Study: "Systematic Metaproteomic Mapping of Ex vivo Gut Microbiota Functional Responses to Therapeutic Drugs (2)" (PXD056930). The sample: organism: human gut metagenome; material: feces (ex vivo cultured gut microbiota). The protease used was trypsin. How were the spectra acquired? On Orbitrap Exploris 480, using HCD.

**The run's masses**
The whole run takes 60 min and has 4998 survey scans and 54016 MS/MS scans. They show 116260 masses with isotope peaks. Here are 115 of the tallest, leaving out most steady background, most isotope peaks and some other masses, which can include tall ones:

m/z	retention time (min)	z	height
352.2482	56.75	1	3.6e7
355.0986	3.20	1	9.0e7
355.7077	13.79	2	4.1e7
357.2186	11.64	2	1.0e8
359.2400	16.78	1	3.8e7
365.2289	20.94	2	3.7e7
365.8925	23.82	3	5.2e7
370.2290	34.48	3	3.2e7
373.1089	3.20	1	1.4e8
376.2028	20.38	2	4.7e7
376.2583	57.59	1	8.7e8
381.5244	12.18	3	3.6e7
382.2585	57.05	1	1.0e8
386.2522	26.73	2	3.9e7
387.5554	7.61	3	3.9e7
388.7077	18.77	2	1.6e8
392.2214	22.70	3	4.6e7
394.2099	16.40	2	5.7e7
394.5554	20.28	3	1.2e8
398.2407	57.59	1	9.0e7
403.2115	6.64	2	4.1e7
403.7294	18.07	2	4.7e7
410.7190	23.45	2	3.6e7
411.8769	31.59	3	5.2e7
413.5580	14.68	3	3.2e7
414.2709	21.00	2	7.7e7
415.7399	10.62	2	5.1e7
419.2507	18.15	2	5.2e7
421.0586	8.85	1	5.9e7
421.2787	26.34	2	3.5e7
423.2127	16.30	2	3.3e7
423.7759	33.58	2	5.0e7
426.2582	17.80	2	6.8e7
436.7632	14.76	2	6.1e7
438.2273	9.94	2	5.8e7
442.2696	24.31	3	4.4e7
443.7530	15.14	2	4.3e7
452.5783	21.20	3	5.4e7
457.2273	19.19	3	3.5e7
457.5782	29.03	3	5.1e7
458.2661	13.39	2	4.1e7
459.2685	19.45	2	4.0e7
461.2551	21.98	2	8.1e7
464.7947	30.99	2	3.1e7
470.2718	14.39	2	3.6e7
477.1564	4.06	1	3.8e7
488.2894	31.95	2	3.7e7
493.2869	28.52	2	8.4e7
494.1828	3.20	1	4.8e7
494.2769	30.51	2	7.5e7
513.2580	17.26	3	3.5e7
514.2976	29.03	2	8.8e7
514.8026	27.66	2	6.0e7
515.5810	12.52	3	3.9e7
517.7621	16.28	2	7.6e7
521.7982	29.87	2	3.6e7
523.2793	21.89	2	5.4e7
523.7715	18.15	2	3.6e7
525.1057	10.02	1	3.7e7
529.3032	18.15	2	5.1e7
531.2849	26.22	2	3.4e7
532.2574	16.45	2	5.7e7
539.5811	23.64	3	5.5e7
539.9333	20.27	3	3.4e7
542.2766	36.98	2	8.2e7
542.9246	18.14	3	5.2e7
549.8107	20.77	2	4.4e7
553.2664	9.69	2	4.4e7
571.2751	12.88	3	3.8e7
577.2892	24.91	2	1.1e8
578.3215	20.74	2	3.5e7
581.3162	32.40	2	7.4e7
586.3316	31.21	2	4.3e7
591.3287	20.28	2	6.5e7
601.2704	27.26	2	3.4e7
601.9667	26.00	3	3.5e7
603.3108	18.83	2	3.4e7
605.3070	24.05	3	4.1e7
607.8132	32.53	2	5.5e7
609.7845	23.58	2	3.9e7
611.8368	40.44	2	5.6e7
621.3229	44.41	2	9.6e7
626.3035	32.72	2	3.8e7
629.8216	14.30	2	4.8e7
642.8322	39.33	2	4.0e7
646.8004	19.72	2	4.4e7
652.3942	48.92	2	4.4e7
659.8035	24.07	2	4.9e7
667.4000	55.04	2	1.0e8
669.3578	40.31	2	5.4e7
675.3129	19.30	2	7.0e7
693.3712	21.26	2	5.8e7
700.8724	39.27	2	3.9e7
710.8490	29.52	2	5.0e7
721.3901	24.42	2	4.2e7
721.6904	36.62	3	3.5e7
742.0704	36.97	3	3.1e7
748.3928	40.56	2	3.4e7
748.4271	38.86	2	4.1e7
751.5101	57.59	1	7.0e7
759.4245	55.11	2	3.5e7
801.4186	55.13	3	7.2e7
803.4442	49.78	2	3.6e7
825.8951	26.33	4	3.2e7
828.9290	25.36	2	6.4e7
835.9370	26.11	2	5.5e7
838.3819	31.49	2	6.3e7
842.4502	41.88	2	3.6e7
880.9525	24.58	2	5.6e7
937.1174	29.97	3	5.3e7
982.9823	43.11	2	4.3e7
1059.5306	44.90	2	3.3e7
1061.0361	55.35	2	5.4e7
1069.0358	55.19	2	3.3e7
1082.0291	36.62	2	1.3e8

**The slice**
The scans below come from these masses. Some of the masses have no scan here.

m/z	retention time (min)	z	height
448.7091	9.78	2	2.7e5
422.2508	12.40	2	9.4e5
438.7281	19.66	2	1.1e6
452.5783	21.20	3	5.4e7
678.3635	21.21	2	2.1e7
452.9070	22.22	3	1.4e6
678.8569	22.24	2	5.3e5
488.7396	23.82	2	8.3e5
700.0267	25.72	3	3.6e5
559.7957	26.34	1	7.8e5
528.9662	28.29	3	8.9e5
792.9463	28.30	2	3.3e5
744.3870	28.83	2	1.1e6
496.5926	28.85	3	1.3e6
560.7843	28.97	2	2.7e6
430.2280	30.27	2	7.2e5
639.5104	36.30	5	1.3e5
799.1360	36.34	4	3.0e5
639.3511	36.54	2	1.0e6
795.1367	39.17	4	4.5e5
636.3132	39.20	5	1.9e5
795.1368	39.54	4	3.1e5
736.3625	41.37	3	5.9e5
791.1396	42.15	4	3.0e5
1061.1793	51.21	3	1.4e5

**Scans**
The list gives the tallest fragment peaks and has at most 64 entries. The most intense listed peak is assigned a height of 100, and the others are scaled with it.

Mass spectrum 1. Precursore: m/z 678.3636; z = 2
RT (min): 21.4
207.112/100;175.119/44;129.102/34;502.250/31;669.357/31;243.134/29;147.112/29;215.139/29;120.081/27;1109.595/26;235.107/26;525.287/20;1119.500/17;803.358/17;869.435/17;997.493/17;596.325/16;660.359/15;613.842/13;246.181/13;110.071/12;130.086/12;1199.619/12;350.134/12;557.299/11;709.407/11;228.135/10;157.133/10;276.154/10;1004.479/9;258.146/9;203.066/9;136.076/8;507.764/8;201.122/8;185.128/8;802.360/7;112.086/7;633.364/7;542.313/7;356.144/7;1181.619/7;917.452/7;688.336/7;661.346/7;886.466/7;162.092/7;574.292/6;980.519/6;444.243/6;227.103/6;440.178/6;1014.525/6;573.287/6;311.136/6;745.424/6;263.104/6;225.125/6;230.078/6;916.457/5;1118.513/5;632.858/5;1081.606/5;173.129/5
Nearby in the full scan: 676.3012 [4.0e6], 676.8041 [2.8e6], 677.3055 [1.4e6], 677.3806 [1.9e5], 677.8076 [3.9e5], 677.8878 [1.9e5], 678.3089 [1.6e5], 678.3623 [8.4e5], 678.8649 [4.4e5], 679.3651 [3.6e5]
Peak identities: imm R-NH3 = 112.086, y1 = 175.119, a2 = 215.139, b2-H2O = 225.125, b2 = 243.134, y8^2 = 507.764, y4-NH3 = 525.287, y4 = 542.313, y9^2 = 557.299, y5-NH3 = 596.325, y10^2 = 613.842, precursor-H2O^2 = 669.357, y6-NH3 = 709.407, y7-NH3 = 869.435, y7 = 886.466, y8-NH3 = 997.493, y8 = 1014.525
Candidate: ELVQC[+57.0215]LAPNRR
Probability correct: 99%

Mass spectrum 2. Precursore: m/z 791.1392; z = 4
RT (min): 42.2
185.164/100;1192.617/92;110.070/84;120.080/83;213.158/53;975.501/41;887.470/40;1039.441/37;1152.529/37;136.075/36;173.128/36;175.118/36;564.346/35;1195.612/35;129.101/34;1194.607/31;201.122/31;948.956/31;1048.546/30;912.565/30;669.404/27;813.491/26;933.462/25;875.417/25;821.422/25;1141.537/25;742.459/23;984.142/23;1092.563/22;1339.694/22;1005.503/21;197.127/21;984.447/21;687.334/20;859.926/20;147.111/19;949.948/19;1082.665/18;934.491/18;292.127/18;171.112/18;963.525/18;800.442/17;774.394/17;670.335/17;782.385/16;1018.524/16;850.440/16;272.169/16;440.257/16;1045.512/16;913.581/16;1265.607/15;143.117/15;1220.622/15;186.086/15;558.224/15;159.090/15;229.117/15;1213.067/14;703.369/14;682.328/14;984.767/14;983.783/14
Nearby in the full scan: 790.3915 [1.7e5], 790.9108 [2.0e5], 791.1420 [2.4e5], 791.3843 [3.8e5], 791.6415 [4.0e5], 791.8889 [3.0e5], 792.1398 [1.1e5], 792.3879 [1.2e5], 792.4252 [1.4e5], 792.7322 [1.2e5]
Peak identities: imm H = 110.070, imm F = 120.080, y1 = 175.118, a2 = 185.164, b2 = 213.158, y6 = 669.404, y12^2 = 670.335, y14^2 = 774.394, y7 = 800.442, y16^2 = 875.417, y8 = 887.470, y17^2 = 948.956, y27^3 = 983.783, y18^2 = 1005.503, b10 = 1039.441, b11 = 1152.529, y11 = 1192.617, b12 = 1265.607, y12 = 1339.694
Candidate: VLAEMGHGDEIIFSDAHFPAHSMGPQVIR
Probability correct: 90%

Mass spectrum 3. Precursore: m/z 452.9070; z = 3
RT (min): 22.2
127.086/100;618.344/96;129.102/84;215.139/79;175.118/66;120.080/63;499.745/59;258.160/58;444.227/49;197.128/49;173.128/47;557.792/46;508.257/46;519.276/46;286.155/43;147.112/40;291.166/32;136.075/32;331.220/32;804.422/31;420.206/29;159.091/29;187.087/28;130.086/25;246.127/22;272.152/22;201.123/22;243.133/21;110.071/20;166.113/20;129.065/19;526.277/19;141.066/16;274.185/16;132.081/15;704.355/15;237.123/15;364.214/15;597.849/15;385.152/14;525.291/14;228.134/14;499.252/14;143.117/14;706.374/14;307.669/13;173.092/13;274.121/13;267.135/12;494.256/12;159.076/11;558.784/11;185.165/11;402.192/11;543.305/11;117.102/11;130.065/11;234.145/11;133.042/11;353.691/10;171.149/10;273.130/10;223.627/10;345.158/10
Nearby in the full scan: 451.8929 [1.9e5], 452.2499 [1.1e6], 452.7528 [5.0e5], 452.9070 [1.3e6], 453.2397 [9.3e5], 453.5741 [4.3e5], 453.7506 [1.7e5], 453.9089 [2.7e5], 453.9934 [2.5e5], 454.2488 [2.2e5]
Against scan 1, the neutral mass is about 0.99 Da heavier. Recurring here: that scan's b2 and y1. Shifted by that mass, divided by the ion's charge: that scan's y4 to 543.305, y8^2 to 508.257, y9^2 to 557.792.
Peak identities: imm C(cam) = 133.042, y2^2 = 166.113, y1 = 175.118, a2 = 215.139, y3^2 = 223.627, b2 = 243.133, y4^2 = 272.152, y5^2 = 307.669, y2 = 331.220, int. C[+57.0215]LA = 345.158, y6^2 = 364.214, y7^2 = 444.227, y8-NH3^2 = 499.745, y8^2 = 508.257, y4-H2O = 525.291, y4-NH3 = 526.277, y4 = 543.305, y9^2 = 557.792
Candidate: ELVQC[+57.0215]LAPN[+0.9840]RR
Probability correct: 99%

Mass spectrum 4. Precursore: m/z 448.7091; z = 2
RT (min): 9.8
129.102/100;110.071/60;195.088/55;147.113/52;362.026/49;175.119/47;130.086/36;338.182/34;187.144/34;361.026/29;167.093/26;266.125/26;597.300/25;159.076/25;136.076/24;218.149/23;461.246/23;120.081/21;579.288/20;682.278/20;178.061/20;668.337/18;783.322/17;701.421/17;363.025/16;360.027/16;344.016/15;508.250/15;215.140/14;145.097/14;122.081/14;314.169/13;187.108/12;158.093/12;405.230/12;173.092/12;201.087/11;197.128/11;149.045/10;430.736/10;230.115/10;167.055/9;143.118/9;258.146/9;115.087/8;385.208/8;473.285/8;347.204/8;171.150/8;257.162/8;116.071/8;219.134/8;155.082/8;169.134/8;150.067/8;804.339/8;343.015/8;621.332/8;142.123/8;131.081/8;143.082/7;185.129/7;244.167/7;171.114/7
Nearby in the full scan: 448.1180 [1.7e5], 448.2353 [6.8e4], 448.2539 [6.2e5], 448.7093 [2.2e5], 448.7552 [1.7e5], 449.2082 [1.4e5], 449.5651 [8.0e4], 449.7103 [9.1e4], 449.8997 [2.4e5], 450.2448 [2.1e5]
Peak identities: imm Y = 136.076, y1-NH3 = 158.093, y1 = 175.119, a2 = 187.144, b2-H2O = 197.128, b2 = 215.140, y2 = 338.182, y5 = 682.278, y6 = 783.322
Candidate: LTNDDYR
Probability correct: 90%

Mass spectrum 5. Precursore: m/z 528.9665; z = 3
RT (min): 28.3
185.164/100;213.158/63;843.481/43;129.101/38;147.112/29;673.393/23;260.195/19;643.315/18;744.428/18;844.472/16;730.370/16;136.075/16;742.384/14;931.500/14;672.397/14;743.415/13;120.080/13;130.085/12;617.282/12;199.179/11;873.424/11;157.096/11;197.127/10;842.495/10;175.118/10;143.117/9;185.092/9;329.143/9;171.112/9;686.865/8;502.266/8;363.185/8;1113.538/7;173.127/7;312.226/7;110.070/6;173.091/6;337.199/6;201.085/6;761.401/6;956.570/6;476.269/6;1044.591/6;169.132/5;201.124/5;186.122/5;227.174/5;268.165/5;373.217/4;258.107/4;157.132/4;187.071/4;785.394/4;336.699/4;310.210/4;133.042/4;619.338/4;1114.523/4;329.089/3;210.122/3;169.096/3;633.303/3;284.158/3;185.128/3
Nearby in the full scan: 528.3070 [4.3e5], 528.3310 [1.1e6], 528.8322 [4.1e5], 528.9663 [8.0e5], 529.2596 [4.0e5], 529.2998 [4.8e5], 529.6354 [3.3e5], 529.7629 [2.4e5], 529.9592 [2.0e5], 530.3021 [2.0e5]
Peak identities: y1-H2O = 129.101, y1-NH3 = 130.085, y1 = 147.112, a2 = 185.164, b2 = 213.158, y2 = 260.195, int. AEQ = 329.143, y5 = 633.303, y12^2 = 686.865, y6 = 761.401, y8 = 931.500, y9 = 1044.591
Candidate: IVAEQLGIKEEDIK
Probability correct: 99%

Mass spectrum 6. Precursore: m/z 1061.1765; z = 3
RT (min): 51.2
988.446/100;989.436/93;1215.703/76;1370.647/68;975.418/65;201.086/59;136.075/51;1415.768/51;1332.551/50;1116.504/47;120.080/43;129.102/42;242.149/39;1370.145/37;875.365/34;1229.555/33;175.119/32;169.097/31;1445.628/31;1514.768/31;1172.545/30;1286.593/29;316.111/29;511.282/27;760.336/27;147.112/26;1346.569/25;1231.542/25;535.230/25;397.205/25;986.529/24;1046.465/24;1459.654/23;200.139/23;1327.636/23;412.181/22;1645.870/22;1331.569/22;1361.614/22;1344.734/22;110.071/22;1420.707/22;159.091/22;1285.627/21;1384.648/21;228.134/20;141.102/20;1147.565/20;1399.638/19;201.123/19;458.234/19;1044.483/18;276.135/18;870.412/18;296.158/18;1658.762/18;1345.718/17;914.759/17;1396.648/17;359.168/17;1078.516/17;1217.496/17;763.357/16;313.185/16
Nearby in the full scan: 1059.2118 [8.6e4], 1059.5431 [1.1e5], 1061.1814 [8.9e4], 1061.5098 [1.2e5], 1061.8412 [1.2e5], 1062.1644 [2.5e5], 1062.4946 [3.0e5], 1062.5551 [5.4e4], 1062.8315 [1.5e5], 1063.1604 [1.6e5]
Peak identities: imm F = 120.080, y1-H2O = 129.102, imm Y = 136.075, y1 = 147.112, b2 = 201.086, b3-H2O = 296.158, y22^2 = 1229.555, y25^2 = 1370.145, y25^2 M+1 = 1370.647, y12 = 1396.648
Candidate: EALQPALDGGTQIDIFDEDIDRVNGMYGK isolated at M+1
Probability correct: 50%

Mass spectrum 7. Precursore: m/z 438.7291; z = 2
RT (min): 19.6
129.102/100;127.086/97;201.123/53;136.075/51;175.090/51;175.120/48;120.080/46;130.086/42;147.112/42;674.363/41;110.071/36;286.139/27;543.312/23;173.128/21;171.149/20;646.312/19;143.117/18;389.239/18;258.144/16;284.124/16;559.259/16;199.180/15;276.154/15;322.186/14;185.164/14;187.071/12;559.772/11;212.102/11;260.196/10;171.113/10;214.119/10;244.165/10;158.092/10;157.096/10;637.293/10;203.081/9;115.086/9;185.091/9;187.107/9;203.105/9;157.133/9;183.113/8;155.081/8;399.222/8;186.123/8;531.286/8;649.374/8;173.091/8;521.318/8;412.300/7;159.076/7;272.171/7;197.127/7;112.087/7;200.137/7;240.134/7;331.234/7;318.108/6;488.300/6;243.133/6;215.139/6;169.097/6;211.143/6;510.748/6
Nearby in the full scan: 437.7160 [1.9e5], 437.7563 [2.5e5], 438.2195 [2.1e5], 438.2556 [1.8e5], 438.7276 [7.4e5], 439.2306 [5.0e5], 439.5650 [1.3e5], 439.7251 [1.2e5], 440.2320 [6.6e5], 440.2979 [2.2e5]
Peak identities: y1-H2O = 129.102, y1-NH3 = 130.086, y1 = 147.112, a2 = 175.090, b2 = 203.081, y2-H2O = 258.144, y2 = 276.154, b3 = 318.108, y3 = 389.239, y4 = 488.300, y6 = 674.363
Candidate: AMDAVLEK
Probability correct: 90%

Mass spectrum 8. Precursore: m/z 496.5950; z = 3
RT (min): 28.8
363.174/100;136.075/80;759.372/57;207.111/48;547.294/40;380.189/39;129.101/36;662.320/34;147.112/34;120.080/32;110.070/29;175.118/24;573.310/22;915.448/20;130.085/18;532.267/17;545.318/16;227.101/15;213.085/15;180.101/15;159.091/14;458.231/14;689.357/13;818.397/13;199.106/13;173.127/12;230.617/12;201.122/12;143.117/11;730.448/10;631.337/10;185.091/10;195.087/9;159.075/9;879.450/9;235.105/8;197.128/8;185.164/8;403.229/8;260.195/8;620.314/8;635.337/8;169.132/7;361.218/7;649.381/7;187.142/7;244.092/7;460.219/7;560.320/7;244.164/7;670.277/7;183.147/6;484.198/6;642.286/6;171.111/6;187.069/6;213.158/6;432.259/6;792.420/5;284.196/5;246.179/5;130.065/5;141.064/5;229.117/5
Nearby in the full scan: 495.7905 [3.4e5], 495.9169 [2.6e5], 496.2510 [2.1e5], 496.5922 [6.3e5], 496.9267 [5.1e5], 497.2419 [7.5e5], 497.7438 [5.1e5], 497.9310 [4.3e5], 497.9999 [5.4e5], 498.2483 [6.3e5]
Peak identities: imm H = 110.070, y1-H2O = 129.101, y1-NH3 = 130.085, y1 = 147.112, imm W = 159.091, b2 = 195.087, b5^2 = 230.617, y2 = 246.179, b4 = 363.174, y3 = 432.259, y8^2 = 458.231, int. PEEGA = 484.198, a6 = 545.318, y5 = 560.320, b6 = 573.310, b13-H2O^2 = 662.320, int. PEEGAW = 670.277, y6 = 689.357, y7 = 818.397, y8 = 915.448
Candidate: HGPAPIPEEGAWVK
Probability correct: 99%

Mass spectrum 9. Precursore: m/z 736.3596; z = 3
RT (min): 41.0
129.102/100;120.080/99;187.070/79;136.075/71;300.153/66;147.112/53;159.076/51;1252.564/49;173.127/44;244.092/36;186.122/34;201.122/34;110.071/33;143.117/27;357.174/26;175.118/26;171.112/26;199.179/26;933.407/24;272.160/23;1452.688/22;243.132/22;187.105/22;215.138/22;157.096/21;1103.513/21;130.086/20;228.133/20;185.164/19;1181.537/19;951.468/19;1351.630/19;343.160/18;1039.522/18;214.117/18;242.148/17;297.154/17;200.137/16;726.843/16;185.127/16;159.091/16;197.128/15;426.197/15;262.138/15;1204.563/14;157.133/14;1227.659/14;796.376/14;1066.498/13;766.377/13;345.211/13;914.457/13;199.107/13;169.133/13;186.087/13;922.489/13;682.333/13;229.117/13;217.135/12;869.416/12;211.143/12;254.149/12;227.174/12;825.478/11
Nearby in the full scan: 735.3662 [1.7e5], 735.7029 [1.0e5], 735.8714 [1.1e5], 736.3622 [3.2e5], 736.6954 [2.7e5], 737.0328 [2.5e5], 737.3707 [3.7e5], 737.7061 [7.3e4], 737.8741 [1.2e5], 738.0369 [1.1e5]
Peak identities: imm F = 120.080, y1-H2O = 129.102, y1-NH3 = 130.086, y1 = 147.112, a2 = 159.076, b2 = 187.070, y2 = 262.138, a3 = 272.160, b3 = 300.153, int. ENV = 343.160, int. LEN = 357.174, y13^2 = 726.843, y8 = 951.468, y9 = 1066.498, y11 = 1252.564, y12 = 1351.630, y13 = 1452.688
Candidate: DALLENVTVADDGKIDFEDK
Probability correct: 99%

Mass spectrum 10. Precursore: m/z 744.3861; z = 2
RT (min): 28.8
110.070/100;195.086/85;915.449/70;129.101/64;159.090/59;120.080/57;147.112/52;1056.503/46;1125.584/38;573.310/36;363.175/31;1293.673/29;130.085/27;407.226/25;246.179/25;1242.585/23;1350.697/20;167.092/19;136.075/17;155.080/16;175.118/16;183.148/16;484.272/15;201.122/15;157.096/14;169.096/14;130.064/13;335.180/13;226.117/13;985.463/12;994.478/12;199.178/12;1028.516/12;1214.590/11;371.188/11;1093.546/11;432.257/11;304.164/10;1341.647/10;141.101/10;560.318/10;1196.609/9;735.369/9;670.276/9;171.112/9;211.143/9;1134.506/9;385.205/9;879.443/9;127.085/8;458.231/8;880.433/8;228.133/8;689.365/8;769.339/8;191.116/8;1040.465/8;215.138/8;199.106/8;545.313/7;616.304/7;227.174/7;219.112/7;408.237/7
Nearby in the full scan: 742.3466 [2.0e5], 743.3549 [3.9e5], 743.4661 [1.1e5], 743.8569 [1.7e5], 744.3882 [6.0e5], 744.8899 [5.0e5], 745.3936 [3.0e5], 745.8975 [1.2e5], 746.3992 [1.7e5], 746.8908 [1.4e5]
The same neutral mass as scan 8, in a different charge state and at about the same time. Shared peaks include that scan's b4, b6, y1, y2, y3, y5, y8 and y8^2.
Peak identities: imm H = 110.070, int. GP-CO = 127.085, y1-H2O = 129.101, y1-NH3 = 130.085, int. PA-CO = 141.101, y1 = 147.112, int. GP = 155.080, imm W = 159.090, a2 = 167.092, int. PA = 169.096, int. PI-CO = 183.148, b2 = 195.086, int. PI = 211.143, int. GPA = 226.117, y2 = 246.179, a4 = 335.180, b4 = 363.175, y3 = 432.257, y8^2 = 458.231, a6 = 545.313, y5 = 560.318, b6 = 573.310, int. PEEGAW = 670.276, precursor-H2O^2 = 735.369, y8 = 915.449, b10 = 985.463, b11 = 1056.503, y10 = 1125.584, a12 = 1214.590, b12 = 1242.585, y12 = 1293.673, b13 = 1341.647, y13 = 1350.697
Candidate: HGPAPIPEEGAWVK
Probability correct: 99%

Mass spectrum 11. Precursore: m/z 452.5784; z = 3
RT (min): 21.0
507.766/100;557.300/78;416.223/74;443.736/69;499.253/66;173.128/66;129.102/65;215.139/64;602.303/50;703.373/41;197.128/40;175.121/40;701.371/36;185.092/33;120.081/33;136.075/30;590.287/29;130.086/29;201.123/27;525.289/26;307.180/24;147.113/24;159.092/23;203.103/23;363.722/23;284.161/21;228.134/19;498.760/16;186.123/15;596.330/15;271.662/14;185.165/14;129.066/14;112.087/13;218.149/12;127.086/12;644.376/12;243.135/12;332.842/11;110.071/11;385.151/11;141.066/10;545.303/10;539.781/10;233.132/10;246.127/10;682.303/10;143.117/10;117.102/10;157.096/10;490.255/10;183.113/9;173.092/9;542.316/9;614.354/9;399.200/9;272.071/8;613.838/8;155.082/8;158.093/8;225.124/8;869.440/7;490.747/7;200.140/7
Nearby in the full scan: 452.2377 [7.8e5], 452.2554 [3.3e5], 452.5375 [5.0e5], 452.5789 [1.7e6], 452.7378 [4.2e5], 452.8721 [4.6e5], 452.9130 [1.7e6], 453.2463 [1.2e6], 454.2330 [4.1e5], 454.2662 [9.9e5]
The same neutral mass as scan 1, in a different charge state and at about the same time. The peaks in common include scan 1's b2, y1, y4, y8^2, y9^2 and y10^2.
Peak identities: imm R-NH3 = 112.087, y1-NH3 = 158.093, y1 = 175.121, a2 = 215.139, b2-H2O = 225.124, b2 = 243.135, y4^2 = 271.662, y5^2 = 307.180, y6^2 = 363.722, y7^2 = 443.736, y8-NH3^2 = 499.253, y8^2 = 507.766, y4-NH3 = 525.289, y4 = 542.316, y9^2 = 557.300, y5-NH3 = 596.330, y10^2 = 613.838, y7-NH3 = 869.440
Candidate: ELVQC[+57.0215]LAPNRR
Probability correct: 99%

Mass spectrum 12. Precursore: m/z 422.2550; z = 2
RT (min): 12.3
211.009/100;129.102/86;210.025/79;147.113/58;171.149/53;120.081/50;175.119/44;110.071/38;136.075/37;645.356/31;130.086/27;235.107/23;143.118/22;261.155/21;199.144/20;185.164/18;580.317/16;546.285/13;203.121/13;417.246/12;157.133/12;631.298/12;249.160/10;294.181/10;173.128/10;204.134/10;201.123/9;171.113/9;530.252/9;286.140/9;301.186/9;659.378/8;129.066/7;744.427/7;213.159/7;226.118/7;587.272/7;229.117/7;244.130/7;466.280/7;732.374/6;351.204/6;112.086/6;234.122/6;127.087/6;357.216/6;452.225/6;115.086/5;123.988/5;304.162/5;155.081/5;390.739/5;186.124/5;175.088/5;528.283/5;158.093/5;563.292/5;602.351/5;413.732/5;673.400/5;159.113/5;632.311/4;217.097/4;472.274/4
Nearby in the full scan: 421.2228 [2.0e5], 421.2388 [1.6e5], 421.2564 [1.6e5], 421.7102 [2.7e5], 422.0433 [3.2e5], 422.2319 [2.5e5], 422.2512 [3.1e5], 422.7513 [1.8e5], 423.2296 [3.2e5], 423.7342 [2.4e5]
Peak identities: y1-H2O = 129.102, y1-NH3 = 130.086, y1 = 147.113, a2 = 171.149, b2 = 199.144, y2-NH3 = 244.130, y2 = 261.155, int. VEG = 286.140, precursor-NH3^2 = 413.732, y4 = 417.246, y5-H2O = 528.283, y5 = 546.285, y6 = 645.356, y7 = 744.427
Candidate: VVVEGVNK
Probability correct: 90%

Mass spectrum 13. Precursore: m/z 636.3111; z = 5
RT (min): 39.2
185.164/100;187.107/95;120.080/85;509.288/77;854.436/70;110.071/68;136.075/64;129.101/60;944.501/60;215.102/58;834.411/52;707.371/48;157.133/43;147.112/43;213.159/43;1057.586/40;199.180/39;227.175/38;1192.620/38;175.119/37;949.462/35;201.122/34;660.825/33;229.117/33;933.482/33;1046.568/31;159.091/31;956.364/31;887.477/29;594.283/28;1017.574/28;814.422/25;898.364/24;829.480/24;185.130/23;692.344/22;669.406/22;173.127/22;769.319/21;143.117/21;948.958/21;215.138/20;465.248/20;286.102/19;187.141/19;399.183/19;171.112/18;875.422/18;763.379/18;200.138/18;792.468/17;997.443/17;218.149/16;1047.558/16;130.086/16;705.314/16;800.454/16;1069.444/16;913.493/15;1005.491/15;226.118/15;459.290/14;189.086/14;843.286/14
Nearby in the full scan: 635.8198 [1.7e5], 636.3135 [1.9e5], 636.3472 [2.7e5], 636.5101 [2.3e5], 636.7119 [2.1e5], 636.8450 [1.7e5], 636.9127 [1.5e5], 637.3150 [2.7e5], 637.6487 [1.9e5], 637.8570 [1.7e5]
Compared with scan 2, the neutral mass is about 15.99 Da heavier. Recurring here: that scan's b2, y1, y6, y8, y11, y16^2, y17^2 and y18^2.
Peak identities: imm H = 110.071, imm F = 120.080, y1 = 175.119, a2 = 185.164, b2 = 213.159, y6 = 669.406, y16^2 = 875.422, y8 = 887.477, y17^2 = 948.958, y17^2 M+1 = 949.462, y18^2 = 1005.491, y11 = 1192.620
Candidate: VLAEM[+15.9949]GHGDEIIFSDAHFPAHSMGPQVIR
Probability correct: 90%
Probable co-eluting peptide: DVLDEQLAGLAK [z=2] - y1 = 147.112, b2 = 215.102, y2 = 218.149, y5 = 459.290, y8 = 829.480, y9 = 944.501, y10 = 1057.586

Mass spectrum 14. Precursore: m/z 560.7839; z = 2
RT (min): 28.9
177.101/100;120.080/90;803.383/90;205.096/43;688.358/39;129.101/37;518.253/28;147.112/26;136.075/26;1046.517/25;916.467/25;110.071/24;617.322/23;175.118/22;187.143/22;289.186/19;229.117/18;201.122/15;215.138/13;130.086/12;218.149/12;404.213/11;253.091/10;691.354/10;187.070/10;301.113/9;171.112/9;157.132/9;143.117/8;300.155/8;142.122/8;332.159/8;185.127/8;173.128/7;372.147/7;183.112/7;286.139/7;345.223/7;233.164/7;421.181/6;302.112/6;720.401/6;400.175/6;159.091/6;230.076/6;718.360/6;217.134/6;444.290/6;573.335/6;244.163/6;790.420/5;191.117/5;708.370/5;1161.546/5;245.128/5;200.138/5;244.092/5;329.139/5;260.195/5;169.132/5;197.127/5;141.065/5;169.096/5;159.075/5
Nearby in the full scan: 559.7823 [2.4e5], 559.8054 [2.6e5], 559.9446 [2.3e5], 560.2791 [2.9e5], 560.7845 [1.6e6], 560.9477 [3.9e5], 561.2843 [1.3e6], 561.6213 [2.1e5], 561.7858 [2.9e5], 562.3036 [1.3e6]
Peak identities: imm F = 120.080, y1-H2O = 129.101, y1-NH3 = 130.086, int. AV-CO = 143.117, y1 = 147.112, int. DA-CO = 159.075, int. AV = 171.112, a2 = 177.101, int. DA = 187.070, y2-H2O = 200.138, y2-NH3 = 201.122, b2 = 205.096, y2 = 218.149, int. ID = 229.117, int. ND = 230.076, int. DAV = 286.139, y3 = 289.186, int. IDA = 300.155, int. NDA = 301.113, int. NDAA = 372.147, y4 = 404.213, y5 = 518.253, y6 = 617.322, y7 = 688.358, y8 = 803.383, y9 = 916.467, y10-NH3 = 1046.517
Candidate: GFIDAVNDAAK
Probability correct: 99%

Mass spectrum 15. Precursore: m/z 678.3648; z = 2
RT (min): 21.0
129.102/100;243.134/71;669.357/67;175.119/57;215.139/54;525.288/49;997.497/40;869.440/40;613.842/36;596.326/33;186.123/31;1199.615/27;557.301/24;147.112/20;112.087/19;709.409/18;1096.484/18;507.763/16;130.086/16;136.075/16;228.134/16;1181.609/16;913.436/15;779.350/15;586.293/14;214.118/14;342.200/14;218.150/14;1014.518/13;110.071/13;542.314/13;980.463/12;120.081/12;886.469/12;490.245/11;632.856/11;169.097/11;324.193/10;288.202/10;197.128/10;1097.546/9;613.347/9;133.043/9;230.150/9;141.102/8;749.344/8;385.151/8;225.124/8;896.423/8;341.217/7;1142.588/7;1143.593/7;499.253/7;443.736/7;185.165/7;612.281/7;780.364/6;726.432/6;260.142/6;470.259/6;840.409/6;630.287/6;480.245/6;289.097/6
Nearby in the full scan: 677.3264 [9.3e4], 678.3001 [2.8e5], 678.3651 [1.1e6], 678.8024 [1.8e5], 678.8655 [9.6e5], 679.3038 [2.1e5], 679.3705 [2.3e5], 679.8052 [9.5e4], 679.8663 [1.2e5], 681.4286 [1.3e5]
The same neutral mass as scan 11, in a different charge state and at about the same time. Shared peaks include scan 11's b2, y1, y4, y7^2, y8^2, y9^2 and y10^2.
Peak identities: imm R-NH3 = 112.087, imm C(cam) = 133.043, int. AP-CO = 141.102, int. AP = 169.097, y1 = 175.119, a2 = 215.139, b2-H2O = 225.124, int. VQ = 228.134, b2 = 243.134, int. QC[+57.0215] = 289.097, b3-H2O = 324.193, int. LVQ = 341.217, b3 = 342.200, y7^2 = 443.736, b4 = 470.259, y8-NH3^2 = 499.253, y8^2 = 507.763, y4-NH3 = 525.288, y4 = 542.314, y9^2 = 557.301, y5-NH3 = 596.326, b5-H2O = 612.281, y5 = 613.347, y10^2 = 613.842, b5 = 630.287, precursor-H2O^2 = 669.357, y6-NH3 = 709.409, y6 = 726.432, y7-NH3 = 869.440, y7 = 886.469, y8-NH3 = 997.497, y8 = 1014.518, b10 = 1181.609
Candidate: ELVQC[+57.0215]LAPNRR
Probability correct: 99%

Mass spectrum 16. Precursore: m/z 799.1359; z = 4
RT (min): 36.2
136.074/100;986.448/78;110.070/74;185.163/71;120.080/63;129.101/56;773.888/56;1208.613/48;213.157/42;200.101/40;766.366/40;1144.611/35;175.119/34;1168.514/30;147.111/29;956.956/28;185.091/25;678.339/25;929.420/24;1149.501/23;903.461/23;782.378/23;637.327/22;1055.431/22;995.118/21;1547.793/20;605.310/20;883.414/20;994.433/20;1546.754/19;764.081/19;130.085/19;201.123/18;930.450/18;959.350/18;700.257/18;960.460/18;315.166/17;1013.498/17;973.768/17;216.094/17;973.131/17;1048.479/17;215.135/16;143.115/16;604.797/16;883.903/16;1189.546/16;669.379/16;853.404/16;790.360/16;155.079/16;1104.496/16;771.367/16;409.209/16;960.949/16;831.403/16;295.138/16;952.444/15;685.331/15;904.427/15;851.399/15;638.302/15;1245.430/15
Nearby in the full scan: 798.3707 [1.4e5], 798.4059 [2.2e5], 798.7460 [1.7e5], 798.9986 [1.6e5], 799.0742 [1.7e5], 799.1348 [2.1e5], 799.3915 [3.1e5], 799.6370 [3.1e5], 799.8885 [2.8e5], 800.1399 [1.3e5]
Relative to scan 13, this peptide measures about 16.00 Da heavier. The peaks in common include scan 13's b2 and y1. Shifted by that mass, divided by the ion's charge: scan 13's y8 to 903.461, y11 to 1208.613, y16^2 to 883.414, y17^2 to 956.956, y18^2 to 1013.498.
Peak identities: imm H = 110.070, imm F = 120.080, y1 = 175.119, a2 = 185.163, b2 = 213.157, y11^2 = 604.797, y17^3 = 638.302, y12^2 = 678.339, y14-NH3^2 = 773.888, y14^2 = 782.378, y15-NH3^2 = 831.403, b16^2 = 851.399, y16^2 = 883.414, y8 = 903.461, y17^2 = 956.956, y27^3 = 994.433, y18^2 = 1013.498, b10 = 1055.431, y11-CH4SO = 1144.611, b11 = 1168.514, b22^2 = 1189.546, y11 = 1208.613, y14-NH3 = 1546.754
Candidate: VLAEM[+15.9949]GHGDEIIFSDAHFPAHSM[+15.9949]GPQVIR
Probability correct: 90%

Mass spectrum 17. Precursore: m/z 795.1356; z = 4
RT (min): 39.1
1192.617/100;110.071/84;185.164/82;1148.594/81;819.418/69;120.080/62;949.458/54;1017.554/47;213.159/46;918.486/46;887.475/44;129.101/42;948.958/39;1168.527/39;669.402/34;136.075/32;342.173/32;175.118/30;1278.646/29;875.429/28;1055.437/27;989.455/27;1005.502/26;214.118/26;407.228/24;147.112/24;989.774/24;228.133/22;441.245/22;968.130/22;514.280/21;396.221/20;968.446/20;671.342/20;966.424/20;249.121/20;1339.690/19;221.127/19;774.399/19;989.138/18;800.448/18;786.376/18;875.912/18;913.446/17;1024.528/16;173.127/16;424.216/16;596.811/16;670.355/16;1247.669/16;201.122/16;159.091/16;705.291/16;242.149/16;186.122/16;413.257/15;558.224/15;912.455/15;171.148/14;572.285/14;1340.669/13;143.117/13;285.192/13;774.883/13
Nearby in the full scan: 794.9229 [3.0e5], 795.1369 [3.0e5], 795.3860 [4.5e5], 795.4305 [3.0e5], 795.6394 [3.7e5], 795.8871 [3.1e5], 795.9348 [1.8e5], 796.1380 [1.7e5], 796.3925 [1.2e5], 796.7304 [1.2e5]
The same neutral mass as scan 13, in a different charge state and at about the same time. Shared peaks include scan 13's b2, y1, y6, y8, y11, y16^2, y17^2 and y18^2.
Peak identities: imm H = 110.071, imm F = 120.080, y1 = 175.118, a2 = 185.164, b2 = 213.159, y11^2 = 596.811, y6 = 669.402, y12^2 = 670.355, y14^2 = 774.399, y7 = 800.448, y16^2 = 875.429, y8 = 887.475, y17^2 = 948.958, y17^2 M+1 = 949.458, y27^3 = 989.138, y18^2 = 1005.502, y9 = 1024.528, b10 = 1055.437, b11 = 1168.527, y11 = 1192.617, y12 = 1339.690
Candidate: VLAEM[+15.9949]GHGDEIIFSDAHFPAHSMGPQVIR
Probability correct: 90%
Probable co-eluting peptide: AGVNVMVVPDVTPYK [z=2] - y1 = 147.112, b3 = 228.133, y3 = 407.228, b5 = 441.245, b6 = 572.285, y7 = 819.418, y8 = 918.486, y9 = 1017.554, y10 = 1148.594, y11 = 1247.669

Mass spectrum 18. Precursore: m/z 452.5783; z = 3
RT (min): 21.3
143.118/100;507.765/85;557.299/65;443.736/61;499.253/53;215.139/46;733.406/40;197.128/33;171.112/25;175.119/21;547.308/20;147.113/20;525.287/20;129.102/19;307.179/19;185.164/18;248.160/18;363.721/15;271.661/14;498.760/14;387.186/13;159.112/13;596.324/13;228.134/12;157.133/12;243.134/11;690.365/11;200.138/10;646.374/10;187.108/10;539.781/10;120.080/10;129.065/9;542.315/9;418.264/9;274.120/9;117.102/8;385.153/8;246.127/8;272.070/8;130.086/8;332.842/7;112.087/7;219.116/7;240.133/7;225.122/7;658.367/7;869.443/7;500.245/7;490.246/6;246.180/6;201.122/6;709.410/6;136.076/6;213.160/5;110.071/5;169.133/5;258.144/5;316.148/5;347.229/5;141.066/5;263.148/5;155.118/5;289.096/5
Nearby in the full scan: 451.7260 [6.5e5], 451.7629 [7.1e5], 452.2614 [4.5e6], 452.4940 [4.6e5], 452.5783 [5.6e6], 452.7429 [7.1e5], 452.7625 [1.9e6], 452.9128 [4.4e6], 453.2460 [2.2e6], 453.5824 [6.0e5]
Same precursor as scan 11 and at about the same time. Recurring here: that scan's y1, y4, y4^2, y5^2, y6^2, y7^2, y8^2 and y9^2.
Peak identities: imm R-NH3 = 112.087, y1 = 175.119, int. LV-CO = 185.164, int. VQ-CO = 200.138, int. LV = 213.160, a2 = 215.139, b2-H2O = 225.122, int. VQ = 228.134, b2 = 243.134, int. C[+57.0215]L-CO = 246.127, y4-NH3^2 = 263.148, y4^2 = 271.661, int. C[+57.0215]L = 274.120, int. QC[+57.0215] = 289.096, y5^2 = 307.179, y6^2 = 363.721, y7^2 = 443.736, y8-NH3^2 = 499.253, y8^2 = 507.765, y4-NH3 = 525.287, y4 = 542.315, y9^2 = 557.299, y5-NH3 = 596.324, y6-NH3 = 709.410, y7-NH3 = 869.443
Candidate: ELVQC[+57.0215]LAPNRR
Probability correct: 99%

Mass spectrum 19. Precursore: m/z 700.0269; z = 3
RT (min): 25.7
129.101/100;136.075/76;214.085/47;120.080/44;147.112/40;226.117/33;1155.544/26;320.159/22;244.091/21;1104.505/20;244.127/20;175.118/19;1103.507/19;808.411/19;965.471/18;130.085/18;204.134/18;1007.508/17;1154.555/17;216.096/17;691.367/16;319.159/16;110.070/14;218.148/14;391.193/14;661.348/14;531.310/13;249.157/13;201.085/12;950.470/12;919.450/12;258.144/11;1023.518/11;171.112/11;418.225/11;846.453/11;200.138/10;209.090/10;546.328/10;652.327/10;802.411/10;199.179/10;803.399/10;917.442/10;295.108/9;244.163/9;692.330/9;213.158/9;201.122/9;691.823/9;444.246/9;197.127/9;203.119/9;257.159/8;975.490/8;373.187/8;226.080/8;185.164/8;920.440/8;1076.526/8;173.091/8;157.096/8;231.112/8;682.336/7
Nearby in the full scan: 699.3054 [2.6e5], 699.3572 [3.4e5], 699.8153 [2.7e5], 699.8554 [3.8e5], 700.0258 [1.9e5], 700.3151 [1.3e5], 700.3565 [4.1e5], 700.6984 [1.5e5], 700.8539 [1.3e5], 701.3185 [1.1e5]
Peak identities: imm H = 110.070, y1-H2O = 129.101, y1-NH3 = 130.085, y1 = 147.112, b2 = 171.112, y2 = 204.134, y3 = 319.159, y4 = 418.225, y5 = 531.310, y8 = 846.453, y9 = 975.490
Candidate: IGEGKHTVEATEDSIIVDGK
Probability correct: 90%

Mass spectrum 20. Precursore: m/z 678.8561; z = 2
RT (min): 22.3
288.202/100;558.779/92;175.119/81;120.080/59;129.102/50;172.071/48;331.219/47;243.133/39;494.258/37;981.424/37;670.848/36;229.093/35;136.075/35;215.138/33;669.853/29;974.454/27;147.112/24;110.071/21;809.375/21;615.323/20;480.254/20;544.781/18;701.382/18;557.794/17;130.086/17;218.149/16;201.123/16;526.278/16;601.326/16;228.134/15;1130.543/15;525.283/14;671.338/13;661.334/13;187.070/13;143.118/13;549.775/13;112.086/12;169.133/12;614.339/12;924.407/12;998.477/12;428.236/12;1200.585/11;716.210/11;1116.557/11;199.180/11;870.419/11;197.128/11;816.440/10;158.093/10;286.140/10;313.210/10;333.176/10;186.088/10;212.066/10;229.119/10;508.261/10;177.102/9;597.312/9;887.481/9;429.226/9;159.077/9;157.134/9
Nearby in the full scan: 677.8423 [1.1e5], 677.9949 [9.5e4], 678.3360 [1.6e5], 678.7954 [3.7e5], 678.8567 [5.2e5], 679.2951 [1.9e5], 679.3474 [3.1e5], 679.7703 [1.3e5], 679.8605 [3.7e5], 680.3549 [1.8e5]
The same neutral mass as scan 3, at another charge and at about the same time. The peaks in common include scan 3's b2, y1, y2, y8^2 and y9^2.
Peak identities: imm R-NH3 = 112.086, y1-NH3 = 158.093, y1 = 175.119, a2 = 215.138, b2 = 243.133, y2-H2O = 313.210, y2 = 331.219, y3-H2O = 428.236, y3-NH3 = 429.226, y8^2 = 508.261, y4-NH3 = 526.278, y9^2 = 557.794, y5-NH3 = 597.312, y5 = 614.339, precursor-H2O^2 = 669.853, y7-NH3 = 870.419, y8-NH3 = 998.477
Candidate: ELVQC[+57.0215]LAPN[+0.9840]RR
Probability correct: 98%

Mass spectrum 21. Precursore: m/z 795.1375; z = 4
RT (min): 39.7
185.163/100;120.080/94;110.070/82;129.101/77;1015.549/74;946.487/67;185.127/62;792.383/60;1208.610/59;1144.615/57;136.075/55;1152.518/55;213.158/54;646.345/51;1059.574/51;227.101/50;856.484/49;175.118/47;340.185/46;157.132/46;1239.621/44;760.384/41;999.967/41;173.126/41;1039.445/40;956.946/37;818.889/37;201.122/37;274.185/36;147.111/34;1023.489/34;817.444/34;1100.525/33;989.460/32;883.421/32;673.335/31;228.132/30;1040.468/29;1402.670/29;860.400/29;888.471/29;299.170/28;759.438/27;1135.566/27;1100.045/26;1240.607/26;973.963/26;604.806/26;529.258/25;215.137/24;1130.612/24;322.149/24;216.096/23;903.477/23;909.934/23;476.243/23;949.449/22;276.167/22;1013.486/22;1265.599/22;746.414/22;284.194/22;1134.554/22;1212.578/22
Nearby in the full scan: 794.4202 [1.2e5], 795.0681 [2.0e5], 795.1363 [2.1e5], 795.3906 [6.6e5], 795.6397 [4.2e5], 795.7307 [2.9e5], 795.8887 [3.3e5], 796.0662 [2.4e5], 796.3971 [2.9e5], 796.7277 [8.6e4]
Compared with scan 16, the neutral mass is about 15.99 Da lighter. The peaks in common include that scan's b2, y1, y8, y11, y11^2, y16^2, y17^2 and y18^2. Shifted by that mass: scan 16's b10 to 1039.445, b11 to 1152.518.
Peak identities: imm H = 110.070, imm F = 120.080, y1 = 175.118, a2 = 185.163, b2 = 213.158, b3 = 284.194, y11^2 = 604.806, y16^2 = 883.421, y8 = 903.477, y17^2 = 956.946, y18^2 = 1013.486, y9-NH3 = 1023.489, b10 = 1039.445, y20^2 = 1134.554, y11-CH4SO = 1144.615, b11 = 1152.518, y11 = 1208.610, b12 = 1265.599
Candidate: VLAEMGHGDEIIFSDAHFPAHSM[+15.9949]GPQVIR
Probability correct: 90%

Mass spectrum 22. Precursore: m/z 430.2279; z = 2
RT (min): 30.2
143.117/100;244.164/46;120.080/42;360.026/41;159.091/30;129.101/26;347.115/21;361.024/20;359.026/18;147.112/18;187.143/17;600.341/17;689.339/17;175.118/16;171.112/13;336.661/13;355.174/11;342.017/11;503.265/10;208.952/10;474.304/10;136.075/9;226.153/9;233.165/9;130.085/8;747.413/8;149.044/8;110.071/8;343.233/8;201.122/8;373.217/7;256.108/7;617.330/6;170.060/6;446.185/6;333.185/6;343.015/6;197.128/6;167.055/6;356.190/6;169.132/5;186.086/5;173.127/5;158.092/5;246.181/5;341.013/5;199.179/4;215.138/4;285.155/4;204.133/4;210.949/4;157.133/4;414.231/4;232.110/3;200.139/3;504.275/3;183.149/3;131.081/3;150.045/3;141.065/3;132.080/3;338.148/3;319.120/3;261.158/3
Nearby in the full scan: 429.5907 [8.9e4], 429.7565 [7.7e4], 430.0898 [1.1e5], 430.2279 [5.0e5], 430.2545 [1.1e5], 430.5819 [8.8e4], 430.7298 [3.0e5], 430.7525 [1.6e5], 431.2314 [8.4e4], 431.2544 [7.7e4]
Peak identities: y1-H2O = 129.101, y1-NH3 = 130.085, a2 = 143.117, y1 = 147.112, imm W = 159.091, b2 = 171.112, y2-H2O = 226.153, y2 = 244.164, y5-NH3^2 = 336.661, y3 = 343.233, int. WC[+57.0215]V = 446.185, y4 = 503.265, y5 = 689.339
Candidate: GIWC[+57.0215]VPK
Probability correct: 95%

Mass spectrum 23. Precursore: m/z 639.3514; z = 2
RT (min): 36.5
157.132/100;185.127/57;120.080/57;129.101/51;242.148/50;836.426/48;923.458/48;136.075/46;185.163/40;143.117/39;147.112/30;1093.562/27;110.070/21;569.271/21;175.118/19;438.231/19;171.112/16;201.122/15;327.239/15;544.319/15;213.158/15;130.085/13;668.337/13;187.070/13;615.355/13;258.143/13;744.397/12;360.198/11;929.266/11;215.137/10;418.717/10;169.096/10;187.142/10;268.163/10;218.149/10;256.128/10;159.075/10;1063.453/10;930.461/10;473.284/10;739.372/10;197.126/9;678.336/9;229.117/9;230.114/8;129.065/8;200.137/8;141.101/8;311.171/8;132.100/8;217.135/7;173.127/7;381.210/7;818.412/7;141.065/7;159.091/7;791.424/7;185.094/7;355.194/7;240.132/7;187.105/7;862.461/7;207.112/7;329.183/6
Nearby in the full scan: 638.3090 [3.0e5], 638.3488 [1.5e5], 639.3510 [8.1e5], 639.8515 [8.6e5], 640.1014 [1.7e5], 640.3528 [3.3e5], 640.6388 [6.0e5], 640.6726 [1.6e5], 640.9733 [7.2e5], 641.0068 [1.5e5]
Peak identities: y1-H2O = 129.101, y1-NH3 = 130.085, imm Y = 136.075, int. PA-CO = 141.101, int. LG-CO = 143.117, y1 = 147.112, a2 = 157.132, int. PA = 169.096, int. LG = 171.112, b2 = 185.127, y2-H2O = 200.137, y2-NH3 = 201.122, y2 = 218.149, int. GIS-H2O = 240.132, b3 = 242.148, int. SPA = 256.128, int. GIS = 258.143, int. PAV = 268.163, int. GISP = 355.194, y3 = 381.210, y8^2 = 418.717, y4 = 438.231, y5 = 569.271, y6 = 668.337, y7 = 739.372, y8 = 836.426, y9 = 923.458, y11 = 1093.562
Candidate: ALGISPAVMGYAK
Probability correct: 99%
Probable co-eluting peptide: RVVINKDTTTIIDGVGEEAAIQGR [z=4] - y1 = 175.118, y3 = 360.198, y5 = 544.319, y6 = 615.355, y7 = 744.397, y9 = 930.461

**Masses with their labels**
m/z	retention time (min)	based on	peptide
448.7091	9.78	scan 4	LTNDDYR
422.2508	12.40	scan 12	VVVEGVNK
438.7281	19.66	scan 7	AMDAVLEK
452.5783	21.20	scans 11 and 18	ELVQC[+57.0215]LAPNRR
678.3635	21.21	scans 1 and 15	ELVQC[+57.0215]LAPNRR
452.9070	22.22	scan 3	ELVQC[+57.0215]LAPN[+0.9840]RR
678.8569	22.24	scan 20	ELVQC[+57.0215]LAPN[+0.9840]RR
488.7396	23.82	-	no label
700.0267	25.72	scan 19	IGEGKHTVEATEDSIIVDGK
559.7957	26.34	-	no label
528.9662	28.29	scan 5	IVAEQLGIKEEDIK
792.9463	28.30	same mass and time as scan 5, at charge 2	IVAEQLGIKEEDIK
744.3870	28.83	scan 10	HGPAPIPEEGAWVK
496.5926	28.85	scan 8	HGPAPIPEEGAWVK
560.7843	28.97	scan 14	GFIDAVNDAAK
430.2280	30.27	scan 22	GIWC[+57.0215]VPK
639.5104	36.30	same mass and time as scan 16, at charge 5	VLAEM[+15.9949]GHGDEIIFSDAHFPAHSM[+15.9949]GPQVIR
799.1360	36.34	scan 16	VLAEM[+15.9949]GHGDEIIFSDAHFPAHSM[+15.9949]GPQVIR
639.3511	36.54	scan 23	ALGISPAVMGYAK
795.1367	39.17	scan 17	VLAEM[+15.9949]GHGDEIIFSDAHFPAHSMGPQVIR
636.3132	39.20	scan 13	VLAEM[+15.9949]GHGDEIIFSDAHFPAHSMGPQVIR
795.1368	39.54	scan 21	VLAEMGHGDEIIFSDAHFPAHSM[+15.9949]GPQVIR
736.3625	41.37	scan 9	DALLENVTVADDGKIDFEDK
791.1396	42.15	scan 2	VLAEMGHGDEIIFSDAHFPAHSMGPQVIR
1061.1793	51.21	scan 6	EALQPALDGGTQIDIFDEDIDRVNGMYGK isolated at M+1 (uncertain)